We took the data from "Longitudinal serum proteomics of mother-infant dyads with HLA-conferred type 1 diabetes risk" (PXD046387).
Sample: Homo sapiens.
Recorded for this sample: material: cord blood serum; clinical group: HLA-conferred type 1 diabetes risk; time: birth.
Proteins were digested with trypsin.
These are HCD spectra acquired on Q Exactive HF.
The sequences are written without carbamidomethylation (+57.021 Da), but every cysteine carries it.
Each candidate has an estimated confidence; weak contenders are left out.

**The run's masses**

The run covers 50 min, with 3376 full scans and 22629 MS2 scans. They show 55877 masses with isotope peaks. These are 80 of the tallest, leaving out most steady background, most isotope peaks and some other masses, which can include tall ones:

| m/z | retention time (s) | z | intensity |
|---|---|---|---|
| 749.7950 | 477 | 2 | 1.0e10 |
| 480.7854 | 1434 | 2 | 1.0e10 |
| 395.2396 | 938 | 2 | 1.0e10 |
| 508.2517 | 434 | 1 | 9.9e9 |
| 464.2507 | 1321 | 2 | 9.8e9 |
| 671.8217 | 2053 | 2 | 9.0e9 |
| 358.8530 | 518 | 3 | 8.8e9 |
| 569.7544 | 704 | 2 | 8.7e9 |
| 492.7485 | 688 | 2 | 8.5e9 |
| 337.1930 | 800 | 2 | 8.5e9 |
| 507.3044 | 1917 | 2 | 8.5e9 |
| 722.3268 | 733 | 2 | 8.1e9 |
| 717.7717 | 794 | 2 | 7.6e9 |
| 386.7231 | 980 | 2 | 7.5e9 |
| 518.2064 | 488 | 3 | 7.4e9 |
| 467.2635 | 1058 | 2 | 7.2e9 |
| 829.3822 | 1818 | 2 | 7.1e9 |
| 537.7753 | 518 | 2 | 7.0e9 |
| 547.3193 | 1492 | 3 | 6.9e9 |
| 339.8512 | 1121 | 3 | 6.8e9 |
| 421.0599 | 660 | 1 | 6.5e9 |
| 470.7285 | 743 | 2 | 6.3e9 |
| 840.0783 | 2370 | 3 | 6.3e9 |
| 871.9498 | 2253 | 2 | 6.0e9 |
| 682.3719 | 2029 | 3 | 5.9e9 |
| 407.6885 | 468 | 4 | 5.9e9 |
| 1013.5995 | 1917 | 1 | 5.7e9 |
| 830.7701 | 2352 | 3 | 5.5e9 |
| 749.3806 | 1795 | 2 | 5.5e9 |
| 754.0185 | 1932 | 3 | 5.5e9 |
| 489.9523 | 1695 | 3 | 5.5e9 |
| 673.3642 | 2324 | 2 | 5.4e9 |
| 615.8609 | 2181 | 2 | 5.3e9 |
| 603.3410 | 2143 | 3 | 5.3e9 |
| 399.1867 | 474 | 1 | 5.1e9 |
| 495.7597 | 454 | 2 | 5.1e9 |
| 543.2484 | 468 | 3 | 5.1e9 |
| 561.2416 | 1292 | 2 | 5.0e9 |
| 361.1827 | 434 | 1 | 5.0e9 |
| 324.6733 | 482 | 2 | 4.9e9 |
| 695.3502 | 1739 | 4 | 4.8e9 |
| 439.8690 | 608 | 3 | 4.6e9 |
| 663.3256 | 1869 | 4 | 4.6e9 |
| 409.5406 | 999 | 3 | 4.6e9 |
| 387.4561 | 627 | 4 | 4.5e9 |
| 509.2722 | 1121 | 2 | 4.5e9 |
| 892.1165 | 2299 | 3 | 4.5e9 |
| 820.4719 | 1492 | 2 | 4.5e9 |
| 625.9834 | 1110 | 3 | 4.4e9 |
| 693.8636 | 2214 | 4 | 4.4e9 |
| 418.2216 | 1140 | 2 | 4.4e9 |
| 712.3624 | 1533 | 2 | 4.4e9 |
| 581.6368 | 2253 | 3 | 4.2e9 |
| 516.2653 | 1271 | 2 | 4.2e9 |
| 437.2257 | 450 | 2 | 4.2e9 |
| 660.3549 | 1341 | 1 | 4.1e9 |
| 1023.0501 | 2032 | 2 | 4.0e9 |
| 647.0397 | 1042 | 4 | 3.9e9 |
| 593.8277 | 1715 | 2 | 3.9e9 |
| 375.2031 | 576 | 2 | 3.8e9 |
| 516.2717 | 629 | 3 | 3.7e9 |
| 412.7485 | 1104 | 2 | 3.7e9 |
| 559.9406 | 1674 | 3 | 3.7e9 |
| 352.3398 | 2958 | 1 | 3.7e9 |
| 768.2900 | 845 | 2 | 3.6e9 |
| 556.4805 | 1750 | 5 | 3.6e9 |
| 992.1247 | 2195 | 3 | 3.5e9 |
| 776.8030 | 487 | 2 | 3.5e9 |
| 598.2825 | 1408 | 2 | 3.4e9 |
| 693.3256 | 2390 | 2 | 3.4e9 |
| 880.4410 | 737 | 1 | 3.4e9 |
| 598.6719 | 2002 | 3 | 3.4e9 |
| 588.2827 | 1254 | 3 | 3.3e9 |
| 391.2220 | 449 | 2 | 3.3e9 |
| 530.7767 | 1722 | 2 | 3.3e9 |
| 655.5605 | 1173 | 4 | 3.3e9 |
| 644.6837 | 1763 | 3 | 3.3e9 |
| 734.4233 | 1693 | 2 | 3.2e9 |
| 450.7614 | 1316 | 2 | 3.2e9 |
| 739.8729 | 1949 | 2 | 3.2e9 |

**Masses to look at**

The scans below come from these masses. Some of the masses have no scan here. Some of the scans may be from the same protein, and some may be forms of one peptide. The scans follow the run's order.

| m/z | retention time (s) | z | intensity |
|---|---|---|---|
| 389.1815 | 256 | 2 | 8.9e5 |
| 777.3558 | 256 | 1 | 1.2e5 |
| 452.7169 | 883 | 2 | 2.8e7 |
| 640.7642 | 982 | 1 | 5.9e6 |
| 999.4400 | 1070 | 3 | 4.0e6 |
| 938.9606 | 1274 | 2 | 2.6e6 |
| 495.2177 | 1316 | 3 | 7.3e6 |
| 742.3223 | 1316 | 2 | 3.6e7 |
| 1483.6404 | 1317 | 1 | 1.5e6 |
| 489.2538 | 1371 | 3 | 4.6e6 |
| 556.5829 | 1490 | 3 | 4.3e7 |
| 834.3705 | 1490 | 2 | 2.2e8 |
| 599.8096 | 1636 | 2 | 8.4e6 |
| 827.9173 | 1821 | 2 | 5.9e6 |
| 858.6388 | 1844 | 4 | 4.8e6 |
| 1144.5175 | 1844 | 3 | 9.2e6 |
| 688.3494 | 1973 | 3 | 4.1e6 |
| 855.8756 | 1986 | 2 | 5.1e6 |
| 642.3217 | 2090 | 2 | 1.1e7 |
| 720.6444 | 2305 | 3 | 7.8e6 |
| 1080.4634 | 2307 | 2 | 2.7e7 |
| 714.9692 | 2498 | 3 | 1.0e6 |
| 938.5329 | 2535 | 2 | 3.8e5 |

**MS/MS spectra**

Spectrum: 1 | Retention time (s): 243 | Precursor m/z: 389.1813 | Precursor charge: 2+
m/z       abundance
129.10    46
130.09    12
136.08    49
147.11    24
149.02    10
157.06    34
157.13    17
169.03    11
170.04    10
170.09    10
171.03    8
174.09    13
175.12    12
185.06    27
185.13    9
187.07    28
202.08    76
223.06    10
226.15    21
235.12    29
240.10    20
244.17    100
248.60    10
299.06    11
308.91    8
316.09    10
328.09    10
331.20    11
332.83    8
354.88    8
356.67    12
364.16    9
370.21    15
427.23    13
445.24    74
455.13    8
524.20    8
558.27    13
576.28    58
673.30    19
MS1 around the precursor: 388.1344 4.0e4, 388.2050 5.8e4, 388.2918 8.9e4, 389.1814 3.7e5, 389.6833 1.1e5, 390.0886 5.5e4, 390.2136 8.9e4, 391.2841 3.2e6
Match: SNMGGSPK
Confidence: 99%
Lower-ranked matches: none
Source protein: Complement C2 (C2, P06681)
Fragment annotation: 129.10: y1-H2O, 130.09: y1-NH3, 147.11: y1, 174.09: a2, 185.06: b2-NH3, 202.08: b2, 226.15: y2-H2O, 244.17: y2, 316.09: b3-NH3, 331.20: y3, 370.21: y4-H2O, 427.23: y5-H2O, 445.24: y5, 558.27: y6-H2O, 576.28: y6, 673.30: y7-NH3

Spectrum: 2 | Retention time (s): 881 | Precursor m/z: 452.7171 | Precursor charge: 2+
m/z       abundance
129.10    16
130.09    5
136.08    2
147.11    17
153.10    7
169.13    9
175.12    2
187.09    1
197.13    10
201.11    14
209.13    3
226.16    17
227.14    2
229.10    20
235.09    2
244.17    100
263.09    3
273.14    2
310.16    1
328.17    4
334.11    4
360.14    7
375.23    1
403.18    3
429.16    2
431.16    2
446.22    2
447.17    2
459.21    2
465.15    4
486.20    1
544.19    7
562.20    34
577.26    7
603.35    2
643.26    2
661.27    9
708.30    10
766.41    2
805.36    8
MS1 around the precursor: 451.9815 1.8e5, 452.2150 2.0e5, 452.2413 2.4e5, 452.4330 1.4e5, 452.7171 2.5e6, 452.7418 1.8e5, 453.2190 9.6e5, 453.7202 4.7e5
Match: VPMMSDPK
Confidence: 99%
Lower-ranked matches: none
Source protein: Pigment epithelium-derived factor (SERPINF1, P36955)
Fragment annotation: 129.10: y1-H2O, 130.09: y1-NH3, 147.11: y1, 169.13: a2, 197.13: b2, 201.11: int. PM-CO, 226.16: y2-H2O, 227.14: y2-NH3, 229.10: int. PM, 235.09: int. MM-CO, 244.17: y2, 263.09: int. MM, 310.16: b3-H2O, 328.17: b3, 334.11: int. MSD, 360.14: int. PMM, 403.18: y7++, 431.16: int. MSDP, 446.22: y4, 447.17: int. PMMS, 459.21: b4, 465.15: int. MMSD, 562.20: int. PMMSD, 577.26: y5, 643.26: b6-H2O, 661.27: b6, 708.30: y6, 805.36: y7

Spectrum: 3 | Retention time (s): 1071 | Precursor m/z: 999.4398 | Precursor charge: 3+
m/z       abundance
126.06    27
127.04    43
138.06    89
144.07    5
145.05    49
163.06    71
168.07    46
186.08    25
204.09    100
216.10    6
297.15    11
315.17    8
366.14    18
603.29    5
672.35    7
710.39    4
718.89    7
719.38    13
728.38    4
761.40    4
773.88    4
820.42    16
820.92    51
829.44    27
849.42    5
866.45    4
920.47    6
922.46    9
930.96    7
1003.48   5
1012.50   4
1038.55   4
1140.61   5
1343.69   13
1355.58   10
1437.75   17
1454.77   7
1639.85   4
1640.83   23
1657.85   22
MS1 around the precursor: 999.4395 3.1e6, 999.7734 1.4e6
Match: QSVPAHFVALN(+1540.53)GSK via the M+1 peak
Confidence: 90%
Lower-ranked matches: none
Source protein: Complement C2 (C2, P06681)
Fragment annotation: 138.06: HexNAc fragment, 144.07: HexNAc fragment, 168.07: HexNAc-2H2O, 186.08: HexNAc-H2O, 204.09: HexNAc, 216.10: b2, 297.15: b3-H2O, 315.17: b3, 366.14: HexHexNAc, 603.29: b6-NH3, 829.44: Y1++, 849.42: b8-NH3, 866.45: b8, 920.47: b9-NH3, 930.96: Y2++, 1140.61: y11, 1454.77: Y0, 1657.85: Y1

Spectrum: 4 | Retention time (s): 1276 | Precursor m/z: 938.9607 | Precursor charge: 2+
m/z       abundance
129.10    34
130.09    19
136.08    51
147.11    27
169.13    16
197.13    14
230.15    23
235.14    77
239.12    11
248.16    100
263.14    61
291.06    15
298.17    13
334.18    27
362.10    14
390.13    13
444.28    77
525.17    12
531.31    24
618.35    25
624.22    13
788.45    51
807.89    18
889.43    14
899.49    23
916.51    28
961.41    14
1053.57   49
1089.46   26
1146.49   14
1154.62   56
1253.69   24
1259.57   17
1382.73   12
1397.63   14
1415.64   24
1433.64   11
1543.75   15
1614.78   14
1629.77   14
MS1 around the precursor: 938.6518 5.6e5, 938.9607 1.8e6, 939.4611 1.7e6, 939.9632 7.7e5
Match: no reliable match

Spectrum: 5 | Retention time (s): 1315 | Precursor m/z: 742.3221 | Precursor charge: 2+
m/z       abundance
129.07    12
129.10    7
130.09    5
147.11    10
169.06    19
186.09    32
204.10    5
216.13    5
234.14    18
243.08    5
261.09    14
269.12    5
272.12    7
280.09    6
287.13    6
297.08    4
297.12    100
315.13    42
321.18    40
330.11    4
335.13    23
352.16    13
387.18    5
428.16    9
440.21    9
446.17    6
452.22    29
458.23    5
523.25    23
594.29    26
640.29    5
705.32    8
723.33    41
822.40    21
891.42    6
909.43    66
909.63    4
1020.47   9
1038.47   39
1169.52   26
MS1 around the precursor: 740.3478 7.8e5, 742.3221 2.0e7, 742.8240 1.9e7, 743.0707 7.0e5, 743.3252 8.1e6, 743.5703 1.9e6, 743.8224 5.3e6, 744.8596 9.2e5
Match: EGQMESVEAAMSSK
Confidence: 99%
Lower-ranked matches: none
Source protein: Thyroxine-binding globulin (SERPINA7, P05543)
Fragment annotation: 129.10: y1-H2O, 130.09: y1-NH3, 147.11: y1, 169.06: b2-H2O, 186.09: int. GQ, 216.13: y2-H2O, 234.14: y2, 243.08: int. ME-H2O, 261.09: int. ME, 272.12: int. EAA, 287.13: a3, 297.12: b3-H2O, 315.13: b3, 321.18: y3, 387.18: int. SVEA, 428.16: b4-H2O, 446.17: b4, 452.22: y4, 523.25: y5, 594.29: y6, 640.29: y12-H2O++, 705.32: y7-H2O, 723.33: y7, 822.40: y8, 891.42: y9-H2O, 909.43: y9, 1020.47: y10-H2O, 1038.47: y10, 1169.52: y11

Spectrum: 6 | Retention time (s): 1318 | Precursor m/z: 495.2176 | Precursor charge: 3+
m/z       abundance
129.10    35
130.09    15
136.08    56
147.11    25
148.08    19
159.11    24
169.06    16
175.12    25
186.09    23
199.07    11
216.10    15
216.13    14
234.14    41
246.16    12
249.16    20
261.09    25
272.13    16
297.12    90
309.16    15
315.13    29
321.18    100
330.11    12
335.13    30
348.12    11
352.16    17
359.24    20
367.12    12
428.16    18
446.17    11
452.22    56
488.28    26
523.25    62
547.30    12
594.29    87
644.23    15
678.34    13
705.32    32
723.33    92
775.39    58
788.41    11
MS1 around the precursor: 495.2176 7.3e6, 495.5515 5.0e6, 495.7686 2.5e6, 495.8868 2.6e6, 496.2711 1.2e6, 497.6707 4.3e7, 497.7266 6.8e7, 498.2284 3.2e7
Same neutral mass as scan 5, at another charge and at about the same time. Recurring here: that scan's b4, y1, y2, y3, y4, y5, y6 and y7.
Match: EGQMESVEAAMSSK
Confidence: 99%
Lower-ranked matches: none
Source protein: Thyroxine-binding globulin (SERPINA7, P05543)
Fragment annotation: 129.10: y1-H2O, 130.09: y1-NH3, 147.11: y1, 169.06: b2-H2O, 186.09: int. GQ, 216.13: y2-H2O, 234.14: y2, 261.09: int. ME, 297.12: b3-H2O, 315.13: b3, 321.18: y3, 330.11: int. MES-H2O, 348.12: int. MES, 428.16: b4-H2O, 446.17: b4, 452.22: y4, 523.25: y5, 594.29: y6, 644.23: b6-H2O, 705.32: y7-H2O, 723.33: y7

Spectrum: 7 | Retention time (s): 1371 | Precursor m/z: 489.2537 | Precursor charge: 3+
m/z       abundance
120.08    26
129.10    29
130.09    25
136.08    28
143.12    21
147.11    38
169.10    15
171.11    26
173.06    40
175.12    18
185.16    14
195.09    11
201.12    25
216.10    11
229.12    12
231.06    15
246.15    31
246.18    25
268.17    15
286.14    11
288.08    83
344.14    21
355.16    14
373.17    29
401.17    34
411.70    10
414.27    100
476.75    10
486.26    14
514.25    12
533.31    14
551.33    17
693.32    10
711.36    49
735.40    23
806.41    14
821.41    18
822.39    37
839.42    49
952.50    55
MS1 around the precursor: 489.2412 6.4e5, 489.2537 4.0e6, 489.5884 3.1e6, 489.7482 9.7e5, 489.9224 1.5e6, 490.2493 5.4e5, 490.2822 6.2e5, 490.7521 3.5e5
Match: LGDDLLQCHPAVK
Confidence: 99%
Lower-ranked matches: none
Source protein: Vitamin K-dependent protein C (PROC, P04070)
Fragment annotation: 129.10: y1-H2O, 130.09: y1-NH3, 143.12: a2, 147.11: y1, 169.10: int. PA, 171.11: b2, 173.06: int. GD, 201.12: int. DL-CO, 229.12: int. DL, 231.06: int. DD, 246.18: y2, 268.17: int. PAV, 286.14: b3, 288.08: int. GDD, 344.14: int. DDL, 373.17: a4, 401.17: b4, 411.70: y7-NH3++, 414.27: y4, 476.75: y8++, 486.26: a5, 514.25: b5, 551.33: y5, 711.36: y6, 822.39: y7-NH3, 839.42: y7, 952.50: y8

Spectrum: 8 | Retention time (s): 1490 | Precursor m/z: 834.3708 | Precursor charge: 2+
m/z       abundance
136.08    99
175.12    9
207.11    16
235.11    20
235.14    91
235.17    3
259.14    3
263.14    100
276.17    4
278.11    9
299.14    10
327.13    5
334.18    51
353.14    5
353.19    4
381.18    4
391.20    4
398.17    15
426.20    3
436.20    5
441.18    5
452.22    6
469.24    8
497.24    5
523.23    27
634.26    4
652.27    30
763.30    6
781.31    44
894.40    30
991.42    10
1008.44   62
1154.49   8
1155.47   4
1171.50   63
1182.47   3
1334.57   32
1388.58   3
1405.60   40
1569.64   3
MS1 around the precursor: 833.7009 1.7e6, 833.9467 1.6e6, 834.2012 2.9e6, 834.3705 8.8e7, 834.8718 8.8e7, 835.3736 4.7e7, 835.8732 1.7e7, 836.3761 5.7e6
Match: VYAYYNLEESCTR
Confidence: 99%
Lower-ranked matches: none
Source protein: Complement C3 (C3, P01024)
Fragment annotation: 136.08: imm. Y, 175.12: y1, 207.11: int. YA-CO, 235.11: int. YA, 235.14: a2, 259.14: y2-NH3, 263.14: b2, 276.17: y2, 278.11: int. YN, 299.14: int. YY-CO, 327.13: int. YY, 334.18: b3, 391.20: int. YNL, 398.17: int. YAY, 436.20: y3, 441.18: int. YYN, 469.24: a4, 497.24: b4, 523.23: y4, 634.26: y5-H2O, 652.27: y5, 763.30: y6-H2O, 781.31: y6, 894.40: y7, 991.42: y8-NH3, 1008.44: y8, 1171.50: y9, 1334.57: y10, 1388.58: y11-NH3, 1405.60: y11

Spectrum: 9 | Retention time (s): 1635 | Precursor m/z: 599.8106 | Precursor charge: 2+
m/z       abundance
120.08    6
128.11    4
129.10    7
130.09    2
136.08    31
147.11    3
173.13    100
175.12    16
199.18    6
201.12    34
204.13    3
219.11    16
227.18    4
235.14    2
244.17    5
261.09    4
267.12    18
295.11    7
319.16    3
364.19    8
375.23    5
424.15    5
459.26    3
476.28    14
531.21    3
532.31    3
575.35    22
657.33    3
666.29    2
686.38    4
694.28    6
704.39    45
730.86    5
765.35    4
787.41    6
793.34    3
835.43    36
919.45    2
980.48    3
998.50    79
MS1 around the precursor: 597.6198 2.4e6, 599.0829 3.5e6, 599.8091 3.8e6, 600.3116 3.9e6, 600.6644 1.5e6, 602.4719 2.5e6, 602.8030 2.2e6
Match: TVYMELSSLR
Confidence: 99%
Lower-ranked matches: none
Source protein: Immunoglobulin heavy variable 1-46 (IGHV1-46, P01743)
Fragment annotation: 136.08: imm. Y, 173.13: a2, 175.12: y1, 201.12: b2, 261.09: int. ME, 267.12: int. YM-CO, 295.11: int. YM, 364.19: b3, 375.23: y3, 424.15: int. YME, 575.35: y5, 686.38: y6-H2O, 704.39: y6, 835.43: y7, 980.48: y8-H2O, 998.50: y8

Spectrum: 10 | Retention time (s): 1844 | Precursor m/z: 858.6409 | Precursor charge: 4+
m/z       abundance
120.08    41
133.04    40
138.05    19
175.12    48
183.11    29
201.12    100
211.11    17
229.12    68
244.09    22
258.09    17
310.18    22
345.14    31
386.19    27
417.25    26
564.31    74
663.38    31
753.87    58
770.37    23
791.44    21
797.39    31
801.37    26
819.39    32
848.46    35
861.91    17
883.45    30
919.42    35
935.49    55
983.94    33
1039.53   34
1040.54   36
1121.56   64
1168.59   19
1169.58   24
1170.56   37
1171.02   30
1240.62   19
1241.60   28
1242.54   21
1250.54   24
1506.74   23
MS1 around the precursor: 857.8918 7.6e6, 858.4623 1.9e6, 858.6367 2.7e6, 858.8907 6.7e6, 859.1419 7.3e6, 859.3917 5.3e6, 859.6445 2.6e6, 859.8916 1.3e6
Match: EVVTDQFLCSGTQEDESPCKGESGGAVFLER
Confidence: 99%
Lower-ranked matches: none
Source protein: Complement C2 (C2, P06681)
Fragment annotation: 120.08: imm. F, 133.04: imm. C(cam), 175.12: y1, 201.12: a2, 211.11: b2-H2O, 229.12: b2, 244.09: int. DQ, 310.18: b3-H2O, 345.14: int. TDQ, 386.19: int. PCK, 417.25: y3, 564.31: y4, 663.38: y5, 753.87: y14++, 791.44: y7, 797.39: y15++, 801.37: b7-H2O, 819.39: b7, 848.46: y8, 861.91: y16++, 919.42: y17++, 935.49: y9, 983.94: y18++, 1121.56: y11, 1250.54: y23++, 1506.74: y14

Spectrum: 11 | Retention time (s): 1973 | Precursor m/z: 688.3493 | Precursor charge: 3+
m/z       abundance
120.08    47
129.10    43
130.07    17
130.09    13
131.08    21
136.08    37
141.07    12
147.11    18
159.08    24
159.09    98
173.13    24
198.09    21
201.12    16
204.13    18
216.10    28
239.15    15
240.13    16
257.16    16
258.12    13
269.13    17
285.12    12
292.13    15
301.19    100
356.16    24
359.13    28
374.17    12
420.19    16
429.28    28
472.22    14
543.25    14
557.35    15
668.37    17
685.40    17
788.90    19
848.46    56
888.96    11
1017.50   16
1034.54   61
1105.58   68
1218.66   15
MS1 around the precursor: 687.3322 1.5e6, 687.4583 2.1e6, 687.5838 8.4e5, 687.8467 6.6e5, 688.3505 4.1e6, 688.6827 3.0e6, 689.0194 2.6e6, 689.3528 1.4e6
Match: ASQGIS(+27.99)SWLAWYQQKPGK
Confidence: 45%
Lower-ranked matches: ASQGISS(+27.99)WLAWYQQKPGK [45%]; anything else [10%]
Localization is not certain.
Source protein: Immunoglobulin kappa variable 1D-12 (IGKV1D-12, P01611) (or a close relative)
Fragment annotation under the best match: 129.10: y1-H2O, 130.09: y1-NH3, 131.08: a2, 136.08: imm. Y, 141.07: b2-H2O, 147.11: y1, 159.08: b2, 159.09: imm. W, 198.09: int. SQ-H2O, 204.13: y2, 216.10: int. SQ, 257.16: int. QK, 258.12: int. AW, 269.13: b3-H2O, 292.13: int. YQ, 301.19: y3, 420.19: int. YQQ, 429.28: y4, 557.35: y5, 668.37: y6-NH3, 685.40: y6, 848.46: y7, 888.96: y15++, 1017.50: y8-NH3, 1034.54: y8, 1105.58: y9, 1218.66: y10

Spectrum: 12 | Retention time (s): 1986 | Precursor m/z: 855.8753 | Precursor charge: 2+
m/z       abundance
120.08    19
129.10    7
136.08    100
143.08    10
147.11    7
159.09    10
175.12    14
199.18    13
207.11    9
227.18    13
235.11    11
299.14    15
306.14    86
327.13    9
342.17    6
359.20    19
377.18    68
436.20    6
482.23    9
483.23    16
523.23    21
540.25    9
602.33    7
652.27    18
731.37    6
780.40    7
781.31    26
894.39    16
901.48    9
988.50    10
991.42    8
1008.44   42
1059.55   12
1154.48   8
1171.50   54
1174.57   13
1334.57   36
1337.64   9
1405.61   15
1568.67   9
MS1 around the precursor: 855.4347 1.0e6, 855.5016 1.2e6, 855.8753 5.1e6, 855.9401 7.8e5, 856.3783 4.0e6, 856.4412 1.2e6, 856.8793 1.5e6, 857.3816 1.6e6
Against scan 8, the neutral mass is about 43.01 Da heavier. The peaks in common include that scan's y4, y5, y6, y7, y8, y9, y10 and y11. Moved by the same mass: scan 8's b2 to 306.14, b3 to 377.18, b4 to 540.25.
Match: (+43.01)-VYAYYNLEESCTR
Confidence: 90%
Lower-ranked matches: none
Source protein: Complement C3 (C3, P01024)
Fragment annotation: 136.08: imm. Y, 143.08: b1, 175.12: y1, 207.11: int. YA-CO, 235.11: int. YA, 299.14: int. YY-CO, 306.14: b2, 327.13: int. YY, 377.18: b3, 436.20: y3, 523.23: y4, 540.25: b4, 652.27: y5, 781.31: y6, 894.39: y7, 991.42: y8-NH3, 1008.44: y8, 1154.48: y9-NH3, 1171.50: y9, 1334.57: y10, 1405.61: y11, 1568.67: y12

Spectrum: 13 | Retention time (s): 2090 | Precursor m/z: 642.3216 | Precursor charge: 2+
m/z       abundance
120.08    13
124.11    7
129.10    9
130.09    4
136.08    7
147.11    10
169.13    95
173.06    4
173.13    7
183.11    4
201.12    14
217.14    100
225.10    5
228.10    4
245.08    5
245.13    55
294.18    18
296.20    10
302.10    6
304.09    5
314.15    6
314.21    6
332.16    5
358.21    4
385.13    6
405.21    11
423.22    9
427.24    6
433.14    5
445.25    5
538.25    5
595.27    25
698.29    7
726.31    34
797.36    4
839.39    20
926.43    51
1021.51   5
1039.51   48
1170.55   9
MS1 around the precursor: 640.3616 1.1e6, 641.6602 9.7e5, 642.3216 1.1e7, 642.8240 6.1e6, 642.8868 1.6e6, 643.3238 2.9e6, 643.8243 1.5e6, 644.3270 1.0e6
Match: LMLSLMGDEFK
Confidence: 99%
Lower-ranked matches: none
Source protein: Cholesteryl ester transfer protein (CETP, P11597)
Fragment annotation: 120.08: imm. F, 129.10: y1-H2O, 130.09: y1-NH3, 147.11: y1, 173.06: int. GD, 173.13: int. LS-CO, 183.11: int. LS-H2O, 201.12: int. LS, 217.14: a2, 245.08: int. DE, 245.13: b2, 294.18: y2, 296.20: int. LSL-H2O, 302.10: int. GDE, 304.09: int. MGD, 314.15: int. MLS-H2O, 314.21: int. LSL, 332.16: int. MLS, 358.21: b3, 405.21: y3-H2O, 423.22: y3, 427.24: b4-H2O, 433.14: int. MGDE, 445.25: b4, 538.25: y4, 595.27: y5, 726.31: y6, 839.39: y7, 926.43: y8, 1021.51: y9-H2O, 1039.51: y9, 1170.55: y10

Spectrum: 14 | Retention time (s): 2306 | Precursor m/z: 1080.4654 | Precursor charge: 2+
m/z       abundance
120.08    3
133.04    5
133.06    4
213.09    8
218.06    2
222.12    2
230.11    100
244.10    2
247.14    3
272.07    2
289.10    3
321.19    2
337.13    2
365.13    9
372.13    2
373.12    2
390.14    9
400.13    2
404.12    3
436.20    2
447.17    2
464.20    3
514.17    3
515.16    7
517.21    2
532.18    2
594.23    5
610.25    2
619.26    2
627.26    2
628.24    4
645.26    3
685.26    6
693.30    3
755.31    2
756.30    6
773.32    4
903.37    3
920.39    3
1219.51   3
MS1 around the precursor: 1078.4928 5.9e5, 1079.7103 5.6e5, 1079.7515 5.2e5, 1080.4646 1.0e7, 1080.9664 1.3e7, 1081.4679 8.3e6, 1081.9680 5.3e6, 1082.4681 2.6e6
Match: QCQDLGAFTESMVVFGCPN
Confidence: 99%
Lower-ranked matches: none
Source protein: Complement C3 (C3, P01024)
Fragment annotation: 120.08: imm. F, 133.04: imm. C(cam), 133.06: y1, 213.09: y2-NH3, 218.06: int. GC, 230.11: y2, 247.14: int. VF, 272.07: b2-NH3, 289.10: b2, 365.13: int. FGC, 372.13: y3-H2O, 373.12: y3-NH3, 390.14: y3, 400.13: b3-NH3, 404.12: int. CQD, 447.17: y4, 464.20: int. VFGC, 514.17: b4-H2O, 515.16: b4-NH3, 532.18: b4, 594.23: y5, 627.26: b5-H2O, 628.24: b5-NH3, 645.26: b5, 685.26: b6-NH3, 693.30: y6, 755.31: b7-H2O, 756.30: b7-NH3, 773.32: b7, 903.37: b8-NH3, 920.39: b8, 1219.51: b11-H2O

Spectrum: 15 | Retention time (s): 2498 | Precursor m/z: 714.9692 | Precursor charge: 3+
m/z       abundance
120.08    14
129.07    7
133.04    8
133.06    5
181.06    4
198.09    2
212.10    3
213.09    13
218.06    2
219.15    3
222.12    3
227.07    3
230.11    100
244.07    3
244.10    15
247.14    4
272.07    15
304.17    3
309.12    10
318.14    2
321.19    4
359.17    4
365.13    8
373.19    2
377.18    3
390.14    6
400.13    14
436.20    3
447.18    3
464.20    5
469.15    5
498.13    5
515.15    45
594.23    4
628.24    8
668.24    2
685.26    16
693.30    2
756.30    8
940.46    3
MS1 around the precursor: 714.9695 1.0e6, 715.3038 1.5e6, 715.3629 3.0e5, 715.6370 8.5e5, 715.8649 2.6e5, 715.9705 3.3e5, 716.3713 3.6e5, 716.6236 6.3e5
Against scan 14, the neutral mass is about 17.03 Da lighter. Recurring here: that scan's y1, y2, y3, y5 and y6. Moved by the same mass: scan 14's b2 to 272.07, b4 to 515.15, b5 to 628.24, b7 to 756.30.
Match: (-17.03)-QCQDLGAFTESMVVFGCPN
Confidence: 99%
Lower-ranked matches: none
Source protein: Complement C3 (C3, P01024)
Fragment annotation: 120.08: imm. F, 129.07: int. GA, 133.04: imm. C(cam), 133.06: y1, 212.10: y2-H2O, 213.09: y2-NH3, 218.06: int. GC, 219.15: int. VF-CO, 230.11: y2, 244.07: a2, 247.14: int. VF, 272.07: b2, 304.17: int. VFG, 318.14: int. SMV, 365.13: int. FGC, 377.18: int. GAFT, 390.14: y3, 400.13: b3, 464.20: int. VFGC, 498.13: b4-NH3, 515.15: b4, 594.23: y5, 628.24: b5, 668.24: b6-NH3, 685.26: b6, 693.30: y6, 756.30: b7

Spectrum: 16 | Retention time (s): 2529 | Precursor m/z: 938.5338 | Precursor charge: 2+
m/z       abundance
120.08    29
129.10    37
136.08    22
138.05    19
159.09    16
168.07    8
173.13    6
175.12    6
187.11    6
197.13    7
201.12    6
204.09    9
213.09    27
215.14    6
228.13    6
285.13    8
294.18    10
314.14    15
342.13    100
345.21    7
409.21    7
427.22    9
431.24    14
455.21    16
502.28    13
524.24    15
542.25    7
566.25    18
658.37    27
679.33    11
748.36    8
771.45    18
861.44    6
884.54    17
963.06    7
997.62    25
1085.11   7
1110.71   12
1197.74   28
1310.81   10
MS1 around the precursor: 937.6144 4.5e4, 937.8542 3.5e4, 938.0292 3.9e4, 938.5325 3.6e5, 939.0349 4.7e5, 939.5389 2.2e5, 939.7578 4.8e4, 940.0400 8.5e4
Match: EIPDE(-18.01)ISILLLGVAHFK
Confidence: 65%
Lower-ranked matches: EIPD(-18.01)EISILLLGVAHFK [15%]; E(-18.01)IPDEISILLLGVAHFK [5%]
Localization is not certain.
Source protein: Pigment epithelium-derived factor (SERPINF1, P36955)
Fragment annotation under the best match: 120.08: imm. F, 129.10: y1-H2O, 173.13: int. IS-CO, 201.12: int. IS, 213.09: int. PD, 215.14: a2, 228.13: int. GVA, 294.18: y2, 427.22: a4, 431.24: y3, 455.21: b4, 502.28: y4, 524.24: int. PDE(-18.01)IS, 566.25: b5, 658.37: y6, 679.33: b6, 748.36: b7-H2O, 771.45: y7, 861.44: b8-H2O, 884.54: y8, 997.62: y9, 1110.71: y10, 1197.74: y11, 1310.81: y12

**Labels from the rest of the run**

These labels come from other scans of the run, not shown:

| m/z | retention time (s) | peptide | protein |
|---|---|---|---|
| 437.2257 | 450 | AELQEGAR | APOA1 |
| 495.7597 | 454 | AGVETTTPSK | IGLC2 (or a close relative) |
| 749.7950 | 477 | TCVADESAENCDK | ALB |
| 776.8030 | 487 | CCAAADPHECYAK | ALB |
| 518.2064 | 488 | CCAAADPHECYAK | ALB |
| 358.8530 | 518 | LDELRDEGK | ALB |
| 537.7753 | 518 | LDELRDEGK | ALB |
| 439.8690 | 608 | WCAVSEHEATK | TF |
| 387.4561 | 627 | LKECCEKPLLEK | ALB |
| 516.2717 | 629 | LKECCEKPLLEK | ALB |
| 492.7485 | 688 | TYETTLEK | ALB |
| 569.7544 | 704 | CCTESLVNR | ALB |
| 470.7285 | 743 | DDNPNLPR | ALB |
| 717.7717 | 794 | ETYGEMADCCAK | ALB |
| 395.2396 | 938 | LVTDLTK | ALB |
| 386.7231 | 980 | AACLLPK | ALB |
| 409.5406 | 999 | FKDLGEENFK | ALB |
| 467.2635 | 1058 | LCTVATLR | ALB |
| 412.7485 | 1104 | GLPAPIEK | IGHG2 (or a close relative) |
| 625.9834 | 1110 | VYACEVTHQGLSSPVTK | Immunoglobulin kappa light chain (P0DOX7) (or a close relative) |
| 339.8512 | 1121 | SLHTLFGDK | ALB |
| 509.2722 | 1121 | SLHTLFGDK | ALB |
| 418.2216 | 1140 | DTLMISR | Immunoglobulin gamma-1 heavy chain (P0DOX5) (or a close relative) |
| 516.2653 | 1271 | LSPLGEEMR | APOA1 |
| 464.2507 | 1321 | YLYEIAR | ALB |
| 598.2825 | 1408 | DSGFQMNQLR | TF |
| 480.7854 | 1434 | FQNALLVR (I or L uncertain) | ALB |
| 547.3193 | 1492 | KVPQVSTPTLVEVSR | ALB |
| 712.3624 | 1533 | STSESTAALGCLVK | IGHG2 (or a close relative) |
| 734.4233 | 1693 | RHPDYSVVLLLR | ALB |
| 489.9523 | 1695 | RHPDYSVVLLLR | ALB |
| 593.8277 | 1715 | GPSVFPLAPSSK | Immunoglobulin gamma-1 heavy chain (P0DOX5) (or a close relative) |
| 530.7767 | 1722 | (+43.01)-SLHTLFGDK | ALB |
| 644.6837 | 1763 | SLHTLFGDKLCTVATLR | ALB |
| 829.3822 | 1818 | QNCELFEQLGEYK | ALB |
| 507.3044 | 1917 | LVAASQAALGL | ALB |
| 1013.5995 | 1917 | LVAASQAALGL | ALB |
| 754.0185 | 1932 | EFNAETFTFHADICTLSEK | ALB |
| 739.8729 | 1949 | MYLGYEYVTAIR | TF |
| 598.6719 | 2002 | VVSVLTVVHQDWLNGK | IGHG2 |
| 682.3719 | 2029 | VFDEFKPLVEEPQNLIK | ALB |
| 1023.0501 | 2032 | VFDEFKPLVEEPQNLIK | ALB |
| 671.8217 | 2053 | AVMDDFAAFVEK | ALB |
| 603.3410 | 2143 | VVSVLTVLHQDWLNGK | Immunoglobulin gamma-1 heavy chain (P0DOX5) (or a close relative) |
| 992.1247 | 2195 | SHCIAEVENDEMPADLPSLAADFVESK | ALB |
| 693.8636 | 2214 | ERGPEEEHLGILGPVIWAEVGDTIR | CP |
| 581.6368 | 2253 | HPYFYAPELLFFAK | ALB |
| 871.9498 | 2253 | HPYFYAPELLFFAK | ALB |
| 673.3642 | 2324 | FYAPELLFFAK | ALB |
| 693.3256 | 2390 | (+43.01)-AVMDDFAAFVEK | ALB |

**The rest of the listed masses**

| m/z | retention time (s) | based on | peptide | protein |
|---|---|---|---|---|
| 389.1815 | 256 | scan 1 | SNMGGSPK | C2 |
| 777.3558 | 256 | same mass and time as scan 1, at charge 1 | SNMGGSPK | C2 |
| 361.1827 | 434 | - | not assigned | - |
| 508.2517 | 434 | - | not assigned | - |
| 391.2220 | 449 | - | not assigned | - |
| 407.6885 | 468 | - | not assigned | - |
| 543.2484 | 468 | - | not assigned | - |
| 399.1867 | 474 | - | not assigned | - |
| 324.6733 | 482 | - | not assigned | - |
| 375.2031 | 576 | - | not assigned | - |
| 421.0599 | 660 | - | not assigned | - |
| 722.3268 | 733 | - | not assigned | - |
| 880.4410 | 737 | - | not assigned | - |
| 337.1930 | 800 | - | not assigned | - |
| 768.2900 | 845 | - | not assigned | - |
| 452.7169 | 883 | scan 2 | VPMMSDPK | SERPINF1 |
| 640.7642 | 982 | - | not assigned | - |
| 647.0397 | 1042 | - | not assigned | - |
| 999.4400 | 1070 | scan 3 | QSVPAHFVALN(+1540.53)GSK via the M+1 peak | C2 |
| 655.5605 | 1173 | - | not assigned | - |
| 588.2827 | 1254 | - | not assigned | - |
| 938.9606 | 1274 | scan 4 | not assigned | - |
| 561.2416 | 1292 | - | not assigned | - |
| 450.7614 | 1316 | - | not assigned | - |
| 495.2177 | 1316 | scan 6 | EGQMESVEAAMSSK | SERPINA7 |
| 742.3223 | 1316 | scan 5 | EGQMESVEAAMSSK | SERPINA7 |
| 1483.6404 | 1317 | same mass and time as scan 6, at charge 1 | EGQMESVEAAMSSK | SERPINA7 |
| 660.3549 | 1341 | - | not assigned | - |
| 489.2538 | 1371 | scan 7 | LGDDLLQCHPAVK | PROC |
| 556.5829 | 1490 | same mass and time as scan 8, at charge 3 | VYAYYNLEESCTR | C3 |
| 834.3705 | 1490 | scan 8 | VYAYYNLEESCTR | C3 |
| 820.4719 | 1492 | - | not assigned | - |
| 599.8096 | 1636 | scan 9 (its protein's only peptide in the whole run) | TVYMELSSLR | IGHV1-46 (rests on one peptide) |
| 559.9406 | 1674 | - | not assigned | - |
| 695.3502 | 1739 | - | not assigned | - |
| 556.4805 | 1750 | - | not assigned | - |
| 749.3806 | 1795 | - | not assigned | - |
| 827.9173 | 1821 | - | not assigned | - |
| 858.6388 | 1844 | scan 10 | EVVTDQFLCSGTQEDESPCKGESGGAVFLER | C2 |
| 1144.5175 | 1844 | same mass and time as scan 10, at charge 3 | EVVTDQFLCSGTQEDESPCKGESGGAVFLER | C2 |
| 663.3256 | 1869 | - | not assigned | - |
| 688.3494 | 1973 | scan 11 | ASQGIS(+27.99)SWLAWYQQKPGK (site uncertain) | IGKV1D-12 (or a close relative) |
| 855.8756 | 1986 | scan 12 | (+43.01)-VYAYYNLEESCTR | C3 |
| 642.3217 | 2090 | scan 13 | LMLSLMGDEFK | CETP |
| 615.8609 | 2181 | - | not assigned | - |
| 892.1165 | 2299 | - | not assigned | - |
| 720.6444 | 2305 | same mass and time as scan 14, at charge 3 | QCQDLGAFTESMVVFGCPN | C3 |
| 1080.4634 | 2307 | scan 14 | QCQDLGAFTESMVVFGCPN | C3 |
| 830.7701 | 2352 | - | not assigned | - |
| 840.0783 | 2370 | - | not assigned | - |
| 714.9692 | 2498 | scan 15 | (-17.03)-QCQDLGAFTESMVVFGCPN | C3 |
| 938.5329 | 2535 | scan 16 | EIPDE(-18.01)ISILLLGVAHFK (site uncertain) | SERPINF1 |
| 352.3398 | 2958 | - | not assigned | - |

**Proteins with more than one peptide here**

- Scans 1, 3 and 10: 3 peptides of Complement C2 (C2, P06681). These scans cover residues 379-386, 611-624 and 657-687 of its 752 residues.
- Scans 2 and 16: 2 peptides of Pigment epithelium-derived factor (SERPINF1, P36955). These scans cover residues 198-214 and 241-248 of its 418 residues.
- Scans 8, 12, 14 and 15: 2 peptides of Complement C3 (C3, P01024). These scans cover residues 1479-1491 and 1645-1663 of its 1663 residues.